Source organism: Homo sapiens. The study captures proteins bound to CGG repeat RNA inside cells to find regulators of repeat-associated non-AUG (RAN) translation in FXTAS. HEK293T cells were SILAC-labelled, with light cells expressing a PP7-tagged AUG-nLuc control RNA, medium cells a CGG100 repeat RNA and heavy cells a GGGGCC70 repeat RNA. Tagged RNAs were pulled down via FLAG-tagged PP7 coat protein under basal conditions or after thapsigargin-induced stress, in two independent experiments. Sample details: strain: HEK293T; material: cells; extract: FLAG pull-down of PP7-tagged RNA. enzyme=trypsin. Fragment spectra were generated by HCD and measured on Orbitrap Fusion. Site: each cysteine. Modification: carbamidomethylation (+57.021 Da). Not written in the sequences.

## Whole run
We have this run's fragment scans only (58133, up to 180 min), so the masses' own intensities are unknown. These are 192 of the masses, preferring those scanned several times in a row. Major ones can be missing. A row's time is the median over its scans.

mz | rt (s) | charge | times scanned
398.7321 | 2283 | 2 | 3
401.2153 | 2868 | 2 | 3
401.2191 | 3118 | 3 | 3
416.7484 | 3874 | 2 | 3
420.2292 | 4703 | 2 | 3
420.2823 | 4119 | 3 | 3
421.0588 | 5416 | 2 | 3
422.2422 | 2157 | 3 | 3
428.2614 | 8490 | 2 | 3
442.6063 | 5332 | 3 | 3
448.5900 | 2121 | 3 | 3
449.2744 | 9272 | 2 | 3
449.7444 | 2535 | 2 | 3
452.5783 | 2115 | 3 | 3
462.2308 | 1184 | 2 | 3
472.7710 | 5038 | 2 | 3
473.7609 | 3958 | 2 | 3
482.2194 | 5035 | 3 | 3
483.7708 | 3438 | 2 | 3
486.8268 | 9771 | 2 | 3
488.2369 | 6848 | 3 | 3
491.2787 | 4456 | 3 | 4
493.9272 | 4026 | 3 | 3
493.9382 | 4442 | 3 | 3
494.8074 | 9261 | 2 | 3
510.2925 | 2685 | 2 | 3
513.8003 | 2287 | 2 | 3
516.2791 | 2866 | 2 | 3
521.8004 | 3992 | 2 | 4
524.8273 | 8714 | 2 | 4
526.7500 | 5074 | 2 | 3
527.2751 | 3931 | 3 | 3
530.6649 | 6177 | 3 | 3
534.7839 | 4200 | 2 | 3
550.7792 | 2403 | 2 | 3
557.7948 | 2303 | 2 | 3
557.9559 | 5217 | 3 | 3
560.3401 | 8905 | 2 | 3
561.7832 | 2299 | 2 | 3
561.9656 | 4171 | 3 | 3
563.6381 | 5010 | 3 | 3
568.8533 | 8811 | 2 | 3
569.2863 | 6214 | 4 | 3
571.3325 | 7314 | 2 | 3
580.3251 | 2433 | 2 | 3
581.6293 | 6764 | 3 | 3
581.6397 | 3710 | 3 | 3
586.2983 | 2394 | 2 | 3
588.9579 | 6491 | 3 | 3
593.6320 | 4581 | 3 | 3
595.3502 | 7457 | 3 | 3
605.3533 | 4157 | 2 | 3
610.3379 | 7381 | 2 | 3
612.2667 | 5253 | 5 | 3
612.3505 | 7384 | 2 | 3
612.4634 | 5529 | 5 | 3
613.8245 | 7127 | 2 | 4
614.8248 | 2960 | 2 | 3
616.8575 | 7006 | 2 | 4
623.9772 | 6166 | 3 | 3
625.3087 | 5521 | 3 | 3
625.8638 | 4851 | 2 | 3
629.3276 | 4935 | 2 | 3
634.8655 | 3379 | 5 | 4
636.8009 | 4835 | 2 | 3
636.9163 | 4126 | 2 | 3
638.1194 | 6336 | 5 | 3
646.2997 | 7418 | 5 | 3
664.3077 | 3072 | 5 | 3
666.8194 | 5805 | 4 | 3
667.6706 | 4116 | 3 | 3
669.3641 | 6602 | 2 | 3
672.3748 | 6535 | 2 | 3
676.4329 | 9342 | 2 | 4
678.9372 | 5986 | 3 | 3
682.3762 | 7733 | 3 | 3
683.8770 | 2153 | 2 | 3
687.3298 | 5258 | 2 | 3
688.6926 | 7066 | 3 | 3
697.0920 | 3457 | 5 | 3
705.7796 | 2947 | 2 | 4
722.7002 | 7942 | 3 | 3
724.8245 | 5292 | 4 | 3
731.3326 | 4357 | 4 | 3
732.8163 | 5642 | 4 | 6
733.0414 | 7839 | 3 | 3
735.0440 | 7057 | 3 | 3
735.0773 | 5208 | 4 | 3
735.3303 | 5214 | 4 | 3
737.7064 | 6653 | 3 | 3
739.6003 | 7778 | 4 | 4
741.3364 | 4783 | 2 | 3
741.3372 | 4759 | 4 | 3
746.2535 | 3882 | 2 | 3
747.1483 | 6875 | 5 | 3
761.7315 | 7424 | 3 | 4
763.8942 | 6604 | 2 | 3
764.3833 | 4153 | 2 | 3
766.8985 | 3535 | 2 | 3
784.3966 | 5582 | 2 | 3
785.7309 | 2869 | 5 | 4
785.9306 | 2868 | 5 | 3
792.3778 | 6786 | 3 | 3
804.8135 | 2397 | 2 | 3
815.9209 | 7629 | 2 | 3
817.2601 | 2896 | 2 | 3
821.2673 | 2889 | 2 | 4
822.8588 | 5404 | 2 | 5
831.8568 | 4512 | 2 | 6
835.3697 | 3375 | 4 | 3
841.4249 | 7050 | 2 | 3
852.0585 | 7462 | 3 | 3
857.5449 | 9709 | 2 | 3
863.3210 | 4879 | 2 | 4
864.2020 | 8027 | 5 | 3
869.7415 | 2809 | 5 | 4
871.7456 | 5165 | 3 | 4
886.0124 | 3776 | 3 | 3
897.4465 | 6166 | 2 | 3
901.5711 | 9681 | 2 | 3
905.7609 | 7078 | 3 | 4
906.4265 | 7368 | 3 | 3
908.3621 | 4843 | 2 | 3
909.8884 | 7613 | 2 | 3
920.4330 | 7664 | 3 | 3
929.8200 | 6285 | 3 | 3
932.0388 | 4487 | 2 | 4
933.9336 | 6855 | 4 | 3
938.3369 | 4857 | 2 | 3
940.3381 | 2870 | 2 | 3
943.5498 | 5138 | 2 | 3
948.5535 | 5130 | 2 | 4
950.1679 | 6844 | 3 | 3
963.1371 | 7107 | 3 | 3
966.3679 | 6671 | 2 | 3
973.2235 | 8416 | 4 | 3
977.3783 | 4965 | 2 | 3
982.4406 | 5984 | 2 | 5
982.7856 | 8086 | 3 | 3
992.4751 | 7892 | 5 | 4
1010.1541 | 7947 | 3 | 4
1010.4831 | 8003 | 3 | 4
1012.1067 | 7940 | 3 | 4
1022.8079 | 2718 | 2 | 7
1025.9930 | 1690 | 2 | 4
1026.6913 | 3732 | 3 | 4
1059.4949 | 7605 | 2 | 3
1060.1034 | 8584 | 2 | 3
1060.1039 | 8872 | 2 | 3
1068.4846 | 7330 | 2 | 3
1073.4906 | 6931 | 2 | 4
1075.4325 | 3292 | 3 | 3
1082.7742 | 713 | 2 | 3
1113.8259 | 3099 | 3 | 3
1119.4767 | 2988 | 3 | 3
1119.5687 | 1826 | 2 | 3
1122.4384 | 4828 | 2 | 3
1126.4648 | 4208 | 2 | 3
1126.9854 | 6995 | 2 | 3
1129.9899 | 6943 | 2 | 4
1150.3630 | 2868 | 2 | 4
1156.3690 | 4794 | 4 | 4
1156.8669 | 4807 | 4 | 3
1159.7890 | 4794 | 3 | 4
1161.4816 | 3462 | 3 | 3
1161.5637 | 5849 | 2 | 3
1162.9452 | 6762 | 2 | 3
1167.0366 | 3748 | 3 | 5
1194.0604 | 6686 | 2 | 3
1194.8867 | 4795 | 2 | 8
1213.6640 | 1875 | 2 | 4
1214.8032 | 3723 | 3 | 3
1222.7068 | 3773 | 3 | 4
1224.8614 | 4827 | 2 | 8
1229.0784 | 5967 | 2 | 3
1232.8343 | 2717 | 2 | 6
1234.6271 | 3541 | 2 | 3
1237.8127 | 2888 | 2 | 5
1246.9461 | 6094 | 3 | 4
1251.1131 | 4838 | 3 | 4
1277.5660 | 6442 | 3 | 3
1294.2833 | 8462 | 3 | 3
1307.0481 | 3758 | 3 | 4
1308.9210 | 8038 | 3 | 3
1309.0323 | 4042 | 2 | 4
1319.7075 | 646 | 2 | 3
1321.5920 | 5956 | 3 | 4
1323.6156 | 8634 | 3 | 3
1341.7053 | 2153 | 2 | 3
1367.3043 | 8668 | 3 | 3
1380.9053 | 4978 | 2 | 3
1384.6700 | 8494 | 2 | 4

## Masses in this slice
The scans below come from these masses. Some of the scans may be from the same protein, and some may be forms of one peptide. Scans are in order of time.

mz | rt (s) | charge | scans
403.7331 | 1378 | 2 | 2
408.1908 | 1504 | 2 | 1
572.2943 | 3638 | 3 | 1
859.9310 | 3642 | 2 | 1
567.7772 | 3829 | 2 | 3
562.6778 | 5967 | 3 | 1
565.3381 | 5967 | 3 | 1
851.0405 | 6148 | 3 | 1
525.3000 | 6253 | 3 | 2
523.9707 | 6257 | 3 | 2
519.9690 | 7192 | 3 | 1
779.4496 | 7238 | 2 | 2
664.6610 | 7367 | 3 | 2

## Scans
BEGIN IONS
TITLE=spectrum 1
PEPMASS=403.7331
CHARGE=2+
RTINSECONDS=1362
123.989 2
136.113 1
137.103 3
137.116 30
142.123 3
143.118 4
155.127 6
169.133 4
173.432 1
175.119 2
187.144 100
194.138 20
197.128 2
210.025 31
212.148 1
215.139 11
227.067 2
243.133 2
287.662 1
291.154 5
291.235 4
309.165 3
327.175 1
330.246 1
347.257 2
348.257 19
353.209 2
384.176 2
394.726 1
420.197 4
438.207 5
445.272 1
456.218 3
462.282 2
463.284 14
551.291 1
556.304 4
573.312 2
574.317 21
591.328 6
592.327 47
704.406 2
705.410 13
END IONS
Assigned peaks:
a2+: 187.144
y5+: 592.327
y1-H2O+: 137.116
y5-H2O+: 574.317
internal GK[Label:13C(6)15N(2)]: 194.138
y3+: 348.257
y4+: 463.284
y6+: 705.410
b2+: 215.139
y1+: 155.127
internal EDGK[Label:13C(6)15N(2)]: 438.207
y2+: 291.235
internal DGK[Label:13C(6)15N(2)]: 309.165
y6++: 353.209
internal LE: 243.133
b2-H2O+: 197.128
y3-H2O+: 330.246
y4-H2O+: 445.272
y5-H2O++: 287.662
precursor-H2O++: 394.726
Candidate peptides:
#1 TLEDGK[Label:13C(6)15N(2)]K[Label:13C(6)15N(2)] (0.99)

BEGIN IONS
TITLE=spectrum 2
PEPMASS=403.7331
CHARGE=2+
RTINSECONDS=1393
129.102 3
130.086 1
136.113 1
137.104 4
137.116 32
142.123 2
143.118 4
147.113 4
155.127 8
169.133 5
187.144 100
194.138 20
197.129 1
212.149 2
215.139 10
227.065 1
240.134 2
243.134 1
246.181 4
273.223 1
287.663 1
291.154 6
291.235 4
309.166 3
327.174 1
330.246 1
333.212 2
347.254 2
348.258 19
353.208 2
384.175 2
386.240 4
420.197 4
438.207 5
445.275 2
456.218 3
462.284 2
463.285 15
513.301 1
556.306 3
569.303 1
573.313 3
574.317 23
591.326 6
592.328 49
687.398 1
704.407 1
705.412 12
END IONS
Same precursor as scan 1. The peaks in common include scan 1's b2+, y1+, y2+, y3+, y4+, y5+, y6+ and y6++.
Assigned peaks:
a2+: 187.144
y5+: 592.328
y1-H2O+: 137.116
y5-H2O+: 574.317
internal GK[Label:13C(6)15N(2)]: 194.138
y3+: 348.258
y4+: 463.285
y6+: 705.412
b2+: 215.139
y1+: 155.127
internal EDGK[Label:13C(6)15N(2)]: 438.207
y2+: 291.235
internal DGK[Label:13C(6)15N(2)]: 309.166
y6++: 353.208
y4-H2O+: 445.275
b2-H2O+: 197.129
y2-H2O+: 273.223
internal LE: 243.134
y3-H2O+: 330.246
y6-H2O+: 687.398
y5-H2O++: 287.663
Candidate peptides:
#1 TLEDGK[Label:13C(6)15N(2)]K[Label:13C(6)15N(2)] (0.99)

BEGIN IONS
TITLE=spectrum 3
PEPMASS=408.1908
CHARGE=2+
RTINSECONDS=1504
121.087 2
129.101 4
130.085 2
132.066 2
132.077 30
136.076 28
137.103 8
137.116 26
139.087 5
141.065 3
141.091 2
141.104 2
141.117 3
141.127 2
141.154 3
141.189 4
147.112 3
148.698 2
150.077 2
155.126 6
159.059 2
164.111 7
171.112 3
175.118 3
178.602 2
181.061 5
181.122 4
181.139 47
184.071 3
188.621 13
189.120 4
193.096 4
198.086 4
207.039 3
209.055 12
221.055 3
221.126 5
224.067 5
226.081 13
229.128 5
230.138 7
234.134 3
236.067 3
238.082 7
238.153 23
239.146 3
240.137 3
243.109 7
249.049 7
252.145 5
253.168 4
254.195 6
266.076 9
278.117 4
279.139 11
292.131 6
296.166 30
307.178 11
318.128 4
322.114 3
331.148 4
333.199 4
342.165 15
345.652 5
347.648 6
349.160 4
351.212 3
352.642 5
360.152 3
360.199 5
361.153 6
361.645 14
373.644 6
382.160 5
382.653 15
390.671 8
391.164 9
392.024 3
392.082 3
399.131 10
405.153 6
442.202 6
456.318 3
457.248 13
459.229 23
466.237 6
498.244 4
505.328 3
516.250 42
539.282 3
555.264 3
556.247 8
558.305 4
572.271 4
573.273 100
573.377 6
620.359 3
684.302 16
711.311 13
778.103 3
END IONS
Assigned peaks:
y5+: 573.273
y1+: 181.139
y4+: 516.250
y2+: 296.166
Imm-Y: 136.076
y3+: 459.229
y6-NH3+: 684.302
y6-H2O++: 342.165
b2-NH3+: 226.081
y2-NH3+: 279.139
y5-NH3+: 556.247
y1-NH3+: 164.111
b2+: 243.109
y3-NH3+: 442.202
y4-H2O+: 498.244
y5-H2O+: 555.264
Candidate peptides:
#1 NQGGYDR[Label:13C(6)] (0.99)

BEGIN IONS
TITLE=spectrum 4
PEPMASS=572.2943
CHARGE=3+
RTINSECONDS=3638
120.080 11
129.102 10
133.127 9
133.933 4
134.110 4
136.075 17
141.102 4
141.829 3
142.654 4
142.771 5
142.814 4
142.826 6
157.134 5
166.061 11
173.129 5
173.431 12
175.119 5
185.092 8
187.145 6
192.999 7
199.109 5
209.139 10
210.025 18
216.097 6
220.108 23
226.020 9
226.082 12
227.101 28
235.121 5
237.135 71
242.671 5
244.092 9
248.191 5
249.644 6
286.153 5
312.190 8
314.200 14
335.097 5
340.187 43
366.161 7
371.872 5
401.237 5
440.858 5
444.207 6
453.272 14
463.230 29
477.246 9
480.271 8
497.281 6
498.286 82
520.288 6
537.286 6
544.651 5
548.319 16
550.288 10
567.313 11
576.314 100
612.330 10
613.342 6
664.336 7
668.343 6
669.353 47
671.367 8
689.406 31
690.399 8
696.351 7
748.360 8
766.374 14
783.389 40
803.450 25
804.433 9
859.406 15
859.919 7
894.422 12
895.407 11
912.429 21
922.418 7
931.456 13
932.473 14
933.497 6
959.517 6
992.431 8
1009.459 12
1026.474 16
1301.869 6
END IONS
Assigned peaks:
b5+: 576.314
y4+: 498.286
b2+: 237.135
y6+: 669.353
internal PEI: 340.187
y7+: 783.389
b6+: 689.406
b4+: 463.230
internal PE: 227.101
b7+: 803.450
y8+: 912.429
Imm-Y: 136.075
a5+: 548.319
y9+: 1026.474
internal PEII: 453.272
y7-NH3+: 766.374
b8+: 932.473
y2+: 314.200
y8-H2O+: 894.422
y9-NH3+: 1009.459
internal NE-H2O: 226.082
y8-NH3+: 895.407
internal PEIIN: 567.313
y5+: 612.330
a2+: 209.139
y1-H2O+: 133.127
internal HPEI: 477.246
internal NE: 244.092
y4-H2O+: 480.271
internal PS: 185.092
internal NE-CO: 216.097
y4++: 249.644
y3+: 401.237
internal PE-CO: 199.109
internal HP: 235.121
y1-NH3+: 134.110
Candidate peptides:
#1 VHPEIINENGNPSYK[Label:2H(4)] (0.99)

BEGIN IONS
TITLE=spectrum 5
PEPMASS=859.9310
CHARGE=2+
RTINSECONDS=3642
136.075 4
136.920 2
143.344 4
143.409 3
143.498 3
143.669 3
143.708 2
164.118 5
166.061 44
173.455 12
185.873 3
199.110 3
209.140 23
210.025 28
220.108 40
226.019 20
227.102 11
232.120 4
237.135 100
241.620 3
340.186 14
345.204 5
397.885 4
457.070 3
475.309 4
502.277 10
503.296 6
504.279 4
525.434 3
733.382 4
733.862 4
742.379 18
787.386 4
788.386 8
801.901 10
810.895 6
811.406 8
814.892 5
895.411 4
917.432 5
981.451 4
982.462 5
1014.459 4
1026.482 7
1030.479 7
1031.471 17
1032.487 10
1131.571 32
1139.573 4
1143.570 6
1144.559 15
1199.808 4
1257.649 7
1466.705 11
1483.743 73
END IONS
Compared with scan 4, the neutral mass is about 3.99 Da heavier. The peaks in common include scan 4's b2+. Shifted by that mass: that scan's y4+ to 502.277, y7+ to 787.386, y9+ to 1030.479.
Assigned peaks:
b2+: 237.135
a2+: 209.140
internal PEI: 340.186
y4+: 502.277
y14-NH3++: 801.901
y9+: 1030.479
y10+: 1143.570
y7+: 787.386
Imm-Y: 136.075
Candidate peptides:
#1 VHPEIINENGNPSYK[Label:13C(6)15N(2)] (0.60)
#2 none of these (0.40)

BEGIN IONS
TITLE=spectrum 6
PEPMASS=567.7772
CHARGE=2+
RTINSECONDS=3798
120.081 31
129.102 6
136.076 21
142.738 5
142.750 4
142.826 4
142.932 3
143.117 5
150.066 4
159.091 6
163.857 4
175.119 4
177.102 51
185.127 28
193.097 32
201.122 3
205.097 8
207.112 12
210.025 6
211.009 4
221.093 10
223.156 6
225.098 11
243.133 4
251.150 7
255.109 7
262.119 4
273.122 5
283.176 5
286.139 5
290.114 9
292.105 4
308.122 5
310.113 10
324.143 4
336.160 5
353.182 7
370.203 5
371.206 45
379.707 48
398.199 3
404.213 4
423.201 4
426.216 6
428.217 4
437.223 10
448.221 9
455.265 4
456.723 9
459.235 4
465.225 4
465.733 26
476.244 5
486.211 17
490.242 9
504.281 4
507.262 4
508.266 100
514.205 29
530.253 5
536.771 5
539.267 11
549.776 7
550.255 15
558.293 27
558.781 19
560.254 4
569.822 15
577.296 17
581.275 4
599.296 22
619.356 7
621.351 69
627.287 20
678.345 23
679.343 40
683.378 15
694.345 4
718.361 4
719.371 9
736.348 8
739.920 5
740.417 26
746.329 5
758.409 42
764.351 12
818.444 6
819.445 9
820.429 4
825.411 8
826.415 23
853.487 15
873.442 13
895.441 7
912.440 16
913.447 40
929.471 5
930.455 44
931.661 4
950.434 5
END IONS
Assigned peaks:
y3+: 508.266
y4+: 621.351
a2+: 177.102
y5++: 379.707
y2+: 371.206
y7+: 930.455
y5+: 758.409
Imm-F: 120.081
b5+: 514.205
y1+: 185.127
y7++: 465.733
a6+: 599.296
b6+: 627.287
a5+: 486.211
y7-H2O+: 912.440
y6+: 873.442
b7+: 764.351
y8++: 539.267
y6++: 437.223
internal GDH: 310.113
y7-H2O++: 456.723
a7+: 736.348
b2+: 205.097
internal HI: 251.150
internal HI-CO: 223.156
Imm-W: 159.091
b7-H2O+: 746.329
b8+: 950.434
internal GDHI: 423.201
y6-H2O++: 428.217
internal HW: 324.143
b3+: 262.119
Candidate peptides:
#1 GFGDHIHWR[Label:13C(6)15N(4)] (0.99)

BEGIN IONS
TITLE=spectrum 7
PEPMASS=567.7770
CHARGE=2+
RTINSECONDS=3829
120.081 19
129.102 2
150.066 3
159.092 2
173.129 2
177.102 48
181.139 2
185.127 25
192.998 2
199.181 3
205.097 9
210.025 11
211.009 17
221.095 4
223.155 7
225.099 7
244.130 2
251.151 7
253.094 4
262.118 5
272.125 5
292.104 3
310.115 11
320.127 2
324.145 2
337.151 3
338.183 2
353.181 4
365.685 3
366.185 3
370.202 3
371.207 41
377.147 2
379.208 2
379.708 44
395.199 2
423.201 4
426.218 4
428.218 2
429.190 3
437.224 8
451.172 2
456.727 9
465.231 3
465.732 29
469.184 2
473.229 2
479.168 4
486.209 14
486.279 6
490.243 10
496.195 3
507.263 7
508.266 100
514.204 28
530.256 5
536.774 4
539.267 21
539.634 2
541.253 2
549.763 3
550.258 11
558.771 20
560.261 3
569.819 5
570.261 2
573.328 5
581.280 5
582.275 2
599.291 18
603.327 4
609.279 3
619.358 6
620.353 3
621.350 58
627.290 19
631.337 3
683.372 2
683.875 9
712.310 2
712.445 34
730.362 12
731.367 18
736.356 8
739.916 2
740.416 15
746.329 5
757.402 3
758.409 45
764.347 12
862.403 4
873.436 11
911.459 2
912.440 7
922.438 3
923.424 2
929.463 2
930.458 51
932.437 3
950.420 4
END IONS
Same precursor as scan 6. Shared peaks include scan 6's y4+, y5+, y5++, y6+, y6++, y7+, y7++ and y8++.
Assigned peaks:
y3+: 508.266
y4+: 621.350
y7+: 930.458
a2+: 177.102
y5+: 758.409
y5++: 379.708
y2+: 371.207
y7++: 465.732
b5+: 514.204
y1+: 185.127
y8++: 539.267
precursor-H2O++: 558.771
b6+: 627.290
Imm-F: 120.081
a6+: 599.291
a5+: 486.209
b7+: 764.347
internal GDH: 310.115
y6+: 873.436
y7-H2O++: 456.727
b2+: 205.097
y6++: 437.224
a7+: 736.356
internal HI: 251.151
y7-H2O+: 912.440
internal HI-CO: 223.155
internal DH-CO: 225.099
y8-H2O++: 530.256
b3+: 262.118
internal GDHI: 423.201
b8+: 950.420
internal DH: 253.094
b5-H2O+: 496.195
b6-H2O+: 609.279
a8+: 922.438
Imm-W: 159.092
internal HW: 324.145
y6-H2O++: 428.218
b4+: 377.147
internal FGD: 320.127
Candidate peptides:
#1 GFGDHIHWR[Label:13C(6)15N(4)] (0.99)

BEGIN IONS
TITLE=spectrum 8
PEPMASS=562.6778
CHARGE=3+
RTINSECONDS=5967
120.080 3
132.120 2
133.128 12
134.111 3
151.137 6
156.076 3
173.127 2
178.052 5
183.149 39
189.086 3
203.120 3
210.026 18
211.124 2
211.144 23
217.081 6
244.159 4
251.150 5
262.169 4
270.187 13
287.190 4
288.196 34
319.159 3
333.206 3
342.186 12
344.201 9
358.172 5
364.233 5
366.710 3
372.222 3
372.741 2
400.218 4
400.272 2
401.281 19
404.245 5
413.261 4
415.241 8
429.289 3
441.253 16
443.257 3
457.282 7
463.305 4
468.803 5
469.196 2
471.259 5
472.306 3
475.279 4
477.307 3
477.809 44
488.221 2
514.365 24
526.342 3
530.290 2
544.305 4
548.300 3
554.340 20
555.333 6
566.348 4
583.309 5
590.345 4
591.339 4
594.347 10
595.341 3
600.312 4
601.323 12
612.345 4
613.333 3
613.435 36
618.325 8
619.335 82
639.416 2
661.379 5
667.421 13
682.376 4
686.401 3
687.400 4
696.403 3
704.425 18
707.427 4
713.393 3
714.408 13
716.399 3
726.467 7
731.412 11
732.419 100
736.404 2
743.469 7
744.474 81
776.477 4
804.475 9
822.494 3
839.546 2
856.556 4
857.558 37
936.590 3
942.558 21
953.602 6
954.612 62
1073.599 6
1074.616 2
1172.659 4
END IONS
Assigned peaks:
b8+: 732.419
b7+: 619.335
y6+: 744.474
y8+: 954.612
y8++: 477.809
internal LP-CO: 183.149
y7+: 857.558
y5+: 613.435
y2+: 288.196
y4+: 514.365
internal LP: 211.144
b10+: 942.558
internal PLMVI: 554.340
y3+: 401.281
y14-NH3++: 704.425
internal PLMV: 441.253
y2-H2O+: 270.187
b8-H2O+: 714.408
internal PLMVII: 667.421
b7-H2O+: 601.323
internal PLM: 342.186
y1-H2O+: 133.128
internal LMV: 344.201
b9++: 415.241
internal LMVI: 457.282
b11+: 1073.599
y1+: 151.137
internal IH: 251.150
internal IIH: 364.233
b4+: 404.245
b2+: 262.169
b5+: 475.279
b6-H2O+: 544.305
b2-H2O+: 244.159
internal VIIH: 463.305
a7+: 591.339
b12+: 1172.659
y7++: 429.289
y1-NH3+: 134.111
b8++: 366.710
b3+: 333.206
y6++: 372.741
Candidate peptides:
#1 K[Label:2H(4)]EAAASGLPLMVIIHK[Label:2H(4)] (0.99)

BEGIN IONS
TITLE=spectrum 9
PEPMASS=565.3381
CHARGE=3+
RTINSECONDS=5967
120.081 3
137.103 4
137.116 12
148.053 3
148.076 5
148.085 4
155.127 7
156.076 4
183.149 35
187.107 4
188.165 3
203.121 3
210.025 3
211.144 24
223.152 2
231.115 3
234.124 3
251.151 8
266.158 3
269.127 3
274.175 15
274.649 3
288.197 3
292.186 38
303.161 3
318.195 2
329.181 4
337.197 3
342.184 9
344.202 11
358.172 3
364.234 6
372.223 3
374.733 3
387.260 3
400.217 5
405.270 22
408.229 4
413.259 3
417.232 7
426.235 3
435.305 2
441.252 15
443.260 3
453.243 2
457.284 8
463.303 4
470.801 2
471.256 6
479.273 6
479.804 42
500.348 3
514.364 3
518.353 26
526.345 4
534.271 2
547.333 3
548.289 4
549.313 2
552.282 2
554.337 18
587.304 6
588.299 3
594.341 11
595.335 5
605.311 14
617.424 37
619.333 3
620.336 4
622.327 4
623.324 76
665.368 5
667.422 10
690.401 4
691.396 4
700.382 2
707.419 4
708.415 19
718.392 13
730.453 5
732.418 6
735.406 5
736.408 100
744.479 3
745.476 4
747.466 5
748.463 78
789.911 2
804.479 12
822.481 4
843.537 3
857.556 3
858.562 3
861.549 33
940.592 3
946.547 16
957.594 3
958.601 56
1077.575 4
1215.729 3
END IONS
Assigned peaks:
b8+: 736.408
y6+: 748.463
b7+: 623.324
y8+: 958.601
y8++: 479.804
y2+: 292.186
y5+: 617.424
internal LP-CO: 183.149
y7+: 861.549
y4+: 518.353
internal LP: 211.144
y3+: 405.270
a8+: 708.415
internal PLMVI: 554.337
b10+: 946.547
y2-H2O+: 274.175
internal PLMV: 441.252
b7-H2O+: 605.311
b8-H2O+: 718.392
y1-H2O+: 137.116
internal LMV: 344.202
internal PLMVII: 667.422
internal PLM: 342.184
internal IH: 251.151
internal LMVI: 457.284
b9++: 417.232
y1+: 155.127
b5+: 479.273
internal IIH: 364.234
b6-H2O+: 548.289
internal ASGL: 329.181
b4+: 408.229
internal VIIH: 463.303
b11+: 1077.575
b2+: 266.158
b7-H2O++: 303.161
y6++: 374.733
internal MV: 231.115
b6-H2O++: 274.649
internal MV-CO: 203.121
b3+: 337.197
y11+: 1215.729
y3-H2O+: 387.260
Candidate peptides:
#1 K[Label:13C(6)15N(2)]EAAASGLPLMVIIHK[Label:13C(6)15N(2)] (0.99)

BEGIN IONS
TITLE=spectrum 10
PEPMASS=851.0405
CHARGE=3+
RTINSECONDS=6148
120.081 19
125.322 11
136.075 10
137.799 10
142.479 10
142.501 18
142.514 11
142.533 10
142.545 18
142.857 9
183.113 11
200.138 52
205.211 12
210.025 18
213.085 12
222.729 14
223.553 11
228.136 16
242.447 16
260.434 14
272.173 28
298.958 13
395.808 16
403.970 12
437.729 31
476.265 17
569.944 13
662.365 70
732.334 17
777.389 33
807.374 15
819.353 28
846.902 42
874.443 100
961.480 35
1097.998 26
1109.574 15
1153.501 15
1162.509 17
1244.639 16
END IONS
Assigned peaks:
y8+: 874.443
y6+: 662.365
a2+: 200.138
y15++: 846.902
y9+: 961.480
y7+: 777.389
y8++: 437.729
y2+: 272.173
Imm-F: 120.081
y20++: 1162.509
b2+: 228.136
y20-H2O++: 1153.501
Imm-Y: 136.075
Candidate peptides:
#1 NLEDEEEPKDEDFSPDGGYIPR (0.90)

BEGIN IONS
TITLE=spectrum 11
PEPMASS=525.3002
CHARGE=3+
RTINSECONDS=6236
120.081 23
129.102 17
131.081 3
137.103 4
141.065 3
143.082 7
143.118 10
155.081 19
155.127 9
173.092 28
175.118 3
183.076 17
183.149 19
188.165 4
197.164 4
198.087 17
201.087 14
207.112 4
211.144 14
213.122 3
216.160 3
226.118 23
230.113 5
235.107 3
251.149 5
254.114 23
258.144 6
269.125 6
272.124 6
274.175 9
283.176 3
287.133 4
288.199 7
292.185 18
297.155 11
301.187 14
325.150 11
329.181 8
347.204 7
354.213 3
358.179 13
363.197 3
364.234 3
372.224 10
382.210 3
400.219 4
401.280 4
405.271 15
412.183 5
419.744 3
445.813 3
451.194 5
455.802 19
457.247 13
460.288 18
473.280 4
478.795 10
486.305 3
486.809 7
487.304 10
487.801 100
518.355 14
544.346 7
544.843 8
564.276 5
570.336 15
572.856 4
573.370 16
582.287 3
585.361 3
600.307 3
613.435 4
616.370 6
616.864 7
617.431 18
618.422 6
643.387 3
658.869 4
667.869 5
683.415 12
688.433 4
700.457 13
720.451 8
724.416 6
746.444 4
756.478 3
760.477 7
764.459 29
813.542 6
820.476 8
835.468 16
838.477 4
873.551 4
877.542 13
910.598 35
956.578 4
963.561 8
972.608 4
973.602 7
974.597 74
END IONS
Against scan 9, the neutral mass is about 120.11 Da lighter. The peaks in common include scan 9's y1+, y2+, y3+ and y4+.
Assigned peaks:
y8++: 487.801
y8+: 974.597
y8-CH4SO+: 910.598
y6+: 764.459
a2+: 173.092
b3-H2O+: 254.114
y8-CH4SO++: 455.802
y2+: 292.185
b2-H2O+: 183.076
y3+: 405.271
internal PLM[Oxidation]VI: 570.336
b2+: 201.087
y4+: 518.355
internal PLM[Oxidation]: 358.179
internal PLM[Oxidation]V: 457.247
y7+: 877.542
y6-CH4SO+: 700.457
internal PLM[Oxidation]VII: 683.415
b4-H2O+: 325.150
y1+: 155.127
y2-H2O+: 274.175
y9++ 13C: 544.843
internal ASGL: 329.181
y9++: 544.346
y11++: 616.370
internal SGL: 258.144
b3+: 272.124
y7-CH4SO+: 813.542
b5-H2O+: 412.183
internal AAS: 230.113
internal AASG: 287.133
y10++: 572.856
internal LM[Oxidation]VI: 473.280
b7-H2O+: 582.287
internal IIH: 364.234
Candidate peptides:
#1 EAAASGLPLM[Oxidation]VIIHK[Label:13C(6)15N(2)] (0.99)

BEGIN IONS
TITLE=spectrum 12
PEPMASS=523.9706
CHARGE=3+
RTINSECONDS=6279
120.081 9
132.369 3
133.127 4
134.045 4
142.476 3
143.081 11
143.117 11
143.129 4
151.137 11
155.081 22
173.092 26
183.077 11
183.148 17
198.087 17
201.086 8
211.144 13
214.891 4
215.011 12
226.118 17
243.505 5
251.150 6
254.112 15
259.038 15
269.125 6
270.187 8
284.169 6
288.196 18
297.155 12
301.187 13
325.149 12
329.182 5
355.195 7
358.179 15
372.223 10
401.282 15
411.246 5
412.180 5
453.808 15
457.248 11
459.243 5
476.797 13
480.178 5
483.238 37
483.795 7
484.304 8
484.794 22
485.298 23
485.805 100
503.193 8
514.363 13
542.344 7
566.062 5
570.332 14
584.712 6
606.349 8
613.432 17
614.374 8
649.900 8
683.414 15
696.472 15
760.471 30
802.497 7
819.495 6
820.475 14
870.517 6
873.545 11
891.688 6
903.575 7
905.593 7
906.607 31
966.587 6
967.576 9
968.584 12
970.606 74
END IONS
Relative to scan 11, the neutral mass is about 3.99 Da lighter. Recurring here: that scan's b2+. Shifted by that mass: that scan's y1+ to 151.137, y2+ to 288.196, y3+ to 401.282, y4+ to 514.363, y6+ to 760.471.
Assigned peaks:
y8++: 485.805
y8+: 970.606
y8-CH4SO+: 906.607
y6+: 760.471
a2+: 173.092
y2+: 288.196
internal LP-CO: 183.148
y5+: 613.432
internal PLM[Oxidation]: 358.179
internal PLM[Oxidation]VII: 683.414
y8-CH4SO++: 453.808
b3-H2O+: 254.112
y6-CH4SO+: 696.472
y3+: 401.282
internal PLM[Oxidation]VI: 570.332
internal LP: 211.144
y4+: 514.363
b4-H2O+: 325.149
internal PLM[Oxidation]V: 457.248
internal AA: 143.081
y7+: 873.545
b2-H2O+: 183.077
y1+: 151.137
y6-NH3++: 372.223
b2+: 201.086
y12++: 649.900
y11++: 614.374
y2-H2O+: 270.187
y9++: 542.344
internal SGLP: 355.195
internal IH: 251.150
internal ASGL: 329.182
b5-H2O+: 412.180
y1-H2O+: 133.127
Candidate peptides:
#1 EAAASGLPLM[Oxidation]VIIHK[Label:2H(4)] (0.99)

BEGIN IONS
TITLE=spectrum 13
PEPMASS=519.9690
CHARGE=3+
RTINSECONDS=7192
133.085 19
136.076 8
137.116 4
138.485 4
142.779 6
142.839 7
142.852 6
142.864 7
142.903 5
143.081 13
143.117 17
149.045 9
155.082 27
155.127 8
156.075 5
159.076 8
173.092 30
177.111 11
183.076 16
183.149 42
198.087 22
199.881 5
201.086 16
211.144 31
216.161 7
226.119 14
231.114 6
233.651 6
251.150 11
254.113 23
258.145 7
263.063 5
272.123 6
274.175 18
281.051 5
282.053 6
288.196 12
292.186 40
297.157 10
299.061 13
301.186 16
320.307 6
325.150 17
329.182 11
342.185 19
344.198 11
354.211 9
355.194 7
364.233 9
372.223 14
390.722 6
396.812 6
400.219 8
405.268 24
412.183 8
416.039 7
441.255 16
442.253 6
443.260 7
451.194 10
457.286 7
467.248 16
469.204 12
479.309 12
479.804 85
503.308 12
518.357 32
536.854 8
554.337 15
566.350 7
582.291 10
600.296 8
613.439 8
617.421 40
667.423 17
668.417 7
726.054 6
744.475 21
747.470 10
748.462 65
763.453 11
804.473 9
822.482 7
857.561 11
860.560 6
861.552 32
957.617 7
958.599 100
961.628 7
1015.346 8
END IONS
Relative to scan 11, this peptide measures about 15.99 Da lighter. Recurring here: that scan's b2+, b3+, y1+, y2+, y3+ and y4+. Moved by the same mass, divided by the ion's charge: that scan's y6+ to 748.462, y7+ to 861.552, y8+ to 958.599, y8++ to 479.804.
Assigned peaks:
y8+: 958.599
y8++: 479.804
y6+: 748.462
internal LP-CO: 183.149
y2+: 292.186
y5+: 617.421
y7+: 861.552
y4+: 518.357
internal LP: 211.144
a2+: 173.092
y3+: 405.268
b3-H2O+: 254.113
internal PLM: 342.185
y2-H2O+: 274.175
b4-H2O+: 325.150
internal PLMVII: 667.423
b2+: 201.086
b2-H2O+: 183.076
internal PLMV: 441.255
internal PLMVI: 554.337
internal AA: 143.081
b6-H2O+: 469.204
internal IH: 251.150
internal ASGL: 329.182
internal LMV: 344.198
b7-H2O+: 582.291
internal IIH: 364.233
internal AS: 159.076
y1+: 155.127
b5-H2O+: 412.183
b7+: 600.296
internal SGL: 258.145
internal LMVI: 457.286
internal MV: 231.114
b3+: 272.123
y1-H2O+: 137.116
Candidate peptides:
#1 EAAASGLPLMVIIHK[Label:13C(6)15N(2)] (0.99)

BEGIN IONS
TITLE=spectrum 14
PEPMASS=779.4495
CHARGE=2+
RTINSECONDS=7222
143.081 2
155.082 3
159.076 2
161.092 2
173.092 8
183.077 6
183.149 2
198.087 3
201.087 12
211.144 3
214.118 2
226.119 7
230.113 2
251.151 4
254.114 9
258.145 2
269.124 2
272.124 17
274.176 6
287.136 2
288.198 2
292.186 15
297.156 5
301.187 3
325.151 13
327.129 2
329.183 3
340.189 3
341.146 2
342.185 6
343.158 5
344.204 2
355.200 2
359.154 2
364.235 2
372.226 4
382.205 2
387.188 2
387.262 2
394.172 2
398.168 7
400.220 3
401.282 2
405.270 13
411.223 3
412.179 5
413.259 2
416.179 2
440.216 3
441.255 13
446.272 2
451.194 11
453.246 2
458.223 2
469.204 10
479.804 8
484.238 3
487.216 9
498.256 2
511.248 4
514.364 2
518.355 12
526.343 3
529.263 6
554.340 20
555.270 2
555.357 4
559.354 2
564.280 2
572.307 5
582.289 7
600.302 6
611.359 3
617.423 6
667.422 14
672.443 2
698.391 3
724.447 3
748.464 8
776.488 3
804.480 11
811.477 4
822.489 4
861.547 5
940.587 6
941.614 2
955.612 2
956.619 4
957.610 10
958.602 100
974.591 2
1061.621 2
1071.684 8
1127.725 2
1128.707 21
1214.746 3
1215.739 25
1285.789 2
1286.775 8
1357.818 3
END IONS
Same neutral mass as scan 13, in a different charge state. The peaks in common include that scan's y2+, y3+, y4+, y5+, y6+, y7+, y8+ and y8++.
Assigned peaks:
y8+: 958.602
y11+: 1215.739
y10+: 1128.707
internal PLMVI: 554.340
b3+: 272.124
y2+: 292.186
internal PLMVII: 667.422
b4-H2O+: 325.151
internal PLMV: 441.255
y3+: 405.270
b2+: 201.087
y4+: 518.355
b6-H2O+: 469.204
b3-H2O+: 254.114
b6+: 487.216
y12+: 1286.775
y6+: 748.464
a2+: 173.092
y9+: 1071.684
y8++: 479.804
b7-H2O+: 582.289
y5+: 617.423
b2-H2O+: 183.077
y2-H2O+: 274.176
b7+: 600.302
internal PLM: 342.185
a7+: 572.307
y7+: 861.547
b4+: 343.158
b5-H2O+: 412.179
internal IH: 251.151
y13+: 1357.818
internal LP: 211.144
internal ASGL: 329.183
internal LP-CO: 183.149
internal IIH: 364.235
internal AAS: 230.113
internal AAA: 214.118
internal SGLP: 355.200
internal AASG: 287.136
internal AS: 159.076
internal AA: 143.081
internal SGL: 258.145
y3-H2O+: 387.262
Candidate peptides:
#1 EAAASGLPLMVIIHK[Label:13C(6)15N(2)] (0.99)

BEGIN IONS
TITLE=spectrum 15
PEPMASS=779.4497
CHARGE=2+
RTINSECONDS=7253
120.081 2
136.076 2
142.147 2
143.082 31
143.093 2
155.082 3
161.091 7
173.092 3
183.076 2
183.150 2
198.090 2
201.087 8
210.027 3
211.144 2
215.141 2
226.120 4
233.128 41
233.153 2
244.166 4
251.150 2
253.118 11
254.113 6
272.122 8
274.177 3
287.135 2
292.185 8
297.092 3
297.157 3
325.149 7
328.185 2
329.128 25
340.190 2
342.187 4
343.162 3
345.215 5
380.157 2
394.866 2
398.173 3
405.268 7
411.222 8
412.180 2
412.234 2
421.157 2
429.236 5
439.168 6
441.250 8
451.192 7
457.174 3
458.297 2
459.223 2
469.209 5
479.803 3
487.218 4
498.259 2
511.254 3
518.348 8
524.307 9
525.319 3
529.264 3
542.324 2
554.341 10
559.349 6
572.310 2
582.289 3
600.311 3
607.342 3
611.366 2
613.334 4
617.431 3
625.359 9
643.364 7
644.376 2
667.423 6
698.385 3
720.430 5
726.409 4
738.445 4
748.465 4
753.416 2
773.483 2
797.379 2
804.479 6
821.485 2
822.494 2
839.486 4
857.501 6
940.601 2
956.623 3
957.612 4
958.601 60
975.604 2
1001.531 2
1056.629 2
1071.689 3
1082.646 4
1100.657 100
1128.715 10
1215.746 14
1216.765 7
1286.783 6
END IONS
The same neutral mass as scan 13, at another charge. Recurring here: scan 13's b7+, y2+, y3+, y4+, y5+, y6+, y8+ and y8++.
Assigned peaks:
y8+: 958.601
y11+: 1215.746
internal PLMVI: 554.341
y10+: 1128.715
y4+: 518.348
b2+: 201.087
y2+: 292.185
internal PLMV: 441.250
b3+: 272.122
y3+: 405.268
b4-H2O+: 325.149
y12+: 1286.783
internal PLMVII: 667.423
b3-H2O+: 254.113
b6-H2O+: 469.209
b6+: 487.218
internal PLM: 342.187
y6+: 748.465
y2-H2O+: 274.177
y8++: 479.803
a2+: 173.092
y9+: 1071.689
y5+: 617.431
b7-H2O+: 582.289
b7+: 600.311
b4+: 343.162
b2-H2O+: 183.076
b5-H2O+: 412.180
a7+: 572.310
a6+: 459.223
internal AASG: 287.135
Candidate peptides:
#1 EAAASGLPLMVIIHK[Label:13C(6)15N(2)] (0.99)

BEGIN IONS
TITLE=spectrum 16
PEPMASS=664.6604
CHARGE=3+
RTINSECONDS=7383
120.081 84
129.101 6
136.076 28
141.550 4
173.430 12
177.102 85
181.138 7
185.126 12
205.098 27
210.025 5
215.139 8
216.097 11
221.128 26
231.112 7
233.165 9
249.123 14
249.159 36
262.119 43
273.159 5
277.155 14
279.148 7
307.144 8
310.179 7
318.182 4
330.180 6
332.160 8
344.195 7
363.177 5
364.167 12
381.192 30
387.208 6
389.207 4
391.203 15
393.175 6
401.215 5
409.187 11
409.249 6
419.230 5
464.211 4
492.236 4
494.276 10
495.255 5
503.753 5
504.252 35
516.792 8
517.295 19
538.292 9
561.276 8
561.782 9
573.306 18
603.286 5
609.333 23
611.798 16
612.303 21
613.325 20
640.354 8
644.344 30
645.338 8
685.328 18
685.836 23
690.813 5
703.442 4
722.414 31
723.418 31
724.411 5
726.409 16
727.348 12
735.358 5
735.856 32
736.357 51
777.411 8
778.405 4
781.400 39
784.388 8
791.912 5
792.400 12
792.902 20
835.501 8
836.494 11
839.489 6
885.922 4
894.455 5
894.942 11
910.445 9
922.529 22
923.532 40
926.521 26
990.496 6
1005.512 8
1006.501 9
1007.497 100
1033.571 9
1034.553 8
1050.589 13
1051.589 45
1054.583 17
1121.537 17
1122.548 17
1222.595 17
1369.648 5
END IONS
Assigned peaks:
y9+: 1007.497
a2+: 177.102
Imm-F: 120.081
y13++ 13C: 736.357
b3+: 262.119
y7+: 781.400
y9++: 504.252
y13++: 735.856
y6+: 644.344
a4+: 381.192
b2+: 205.098
internal TF-CO: 221.128
y11++ 13C: 612.303
y14++ 13C: 792.902
y5+: 573.306
y12++: 685.328
y10+ 13C: 1122.548
y11+: 1222.595
y10+: 1121.537
y11++: 611.798
y7++: 391.203
internal TF: 249.123
y13-NH3++: 727.348
y14++: 792.400
y1+: 185.126
internal TN: 216.097
b4+: 409.187
y8+: 910.445
y10++ 13C: 561.782
y10++: 561.276
internal IT: 215.139
internal TF-H2O: 231.112
y3+: 387.208
y11-NH3++: 603.286
y12+: 1369.648
internal GFIT: 419.230
y16++: 894.455
internal GFI: 318.182
y16-NH3++: 885.922
Candidate peptides:
#1 GFGFITFTNPEHASVAMR[Label:13C(6)15N(4)] (0.99)

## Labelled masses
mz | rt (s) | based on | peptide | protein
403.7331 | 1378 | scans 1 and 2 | TLEDGK[Label:13C(6)15N(2)]K[Label:13C(6)15N(2)] | TXNDC12
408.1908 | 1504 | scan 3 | NQGGYDR[Label:13C(6)] | RBM3
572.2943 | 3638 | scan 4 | VHPEIINENGNPSYK[Label:2H(4)] | TXNDC12
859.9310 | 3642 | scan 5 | VHPEIINENGNPSYK[Label:13C(6)15N(2)] (uncertain) | TXNDC12, if the peptide is right
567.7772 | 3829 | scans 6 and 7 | GFGDHIHWR[Label:13C(6)15N(4)] | TXNDC12
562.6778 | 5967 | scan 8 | K[Label:2H(4)]EAAASGLPLMVIIHK[Label:2H(4)] | TXNDC12
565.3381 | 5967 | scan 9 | K[Label:13C(6)15N(2)]EAAASGLPLMVIIHK[Label:13C(6)15N(2)] | TXNDC12
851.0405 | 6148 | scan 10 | NLEDEEEPKDEDFSPDGGYIPR | TXNDC12
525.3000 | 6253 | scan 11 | EAAASGLPLM[Oxidation]VIIHK[Label:13C(6)15N(2)] | TXNDC12
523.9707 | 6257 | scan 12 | EAAASGLPLM[Oxidation]VIIHK[Label:2H(4)] | TXNDC12
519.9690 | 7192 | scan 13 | EAAASGLPLMVIIHK[Label:13C(6)15N(2)] | TXNDC12
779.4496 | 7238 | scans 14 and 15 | EAAASGLPLMVIIHK[Label:13C(6)15N(2)] | TXNDC12
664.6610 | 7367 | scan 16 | GFGFITFTNPEHASVAMR[Label:13C(6)15N(4)] | RBM3

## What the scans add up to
- Scans 1, 2, 4, 6, 7, 8, 9, 10, 11, 12, 13, 14 and 15: 6 peptides of Thioredoxin domain-containing protein 12 (TXNDC12, O95881). These scans cover residues 33-63, 93-114 and 124-138 of its 172 residues. Scan 5 may belong here too.
- Scans 3 and 16: 2 peptides of RNA-binding protein 3 (RBM3, P98179). These scans cover residues 48-65 and 139-145 of its 157 residues.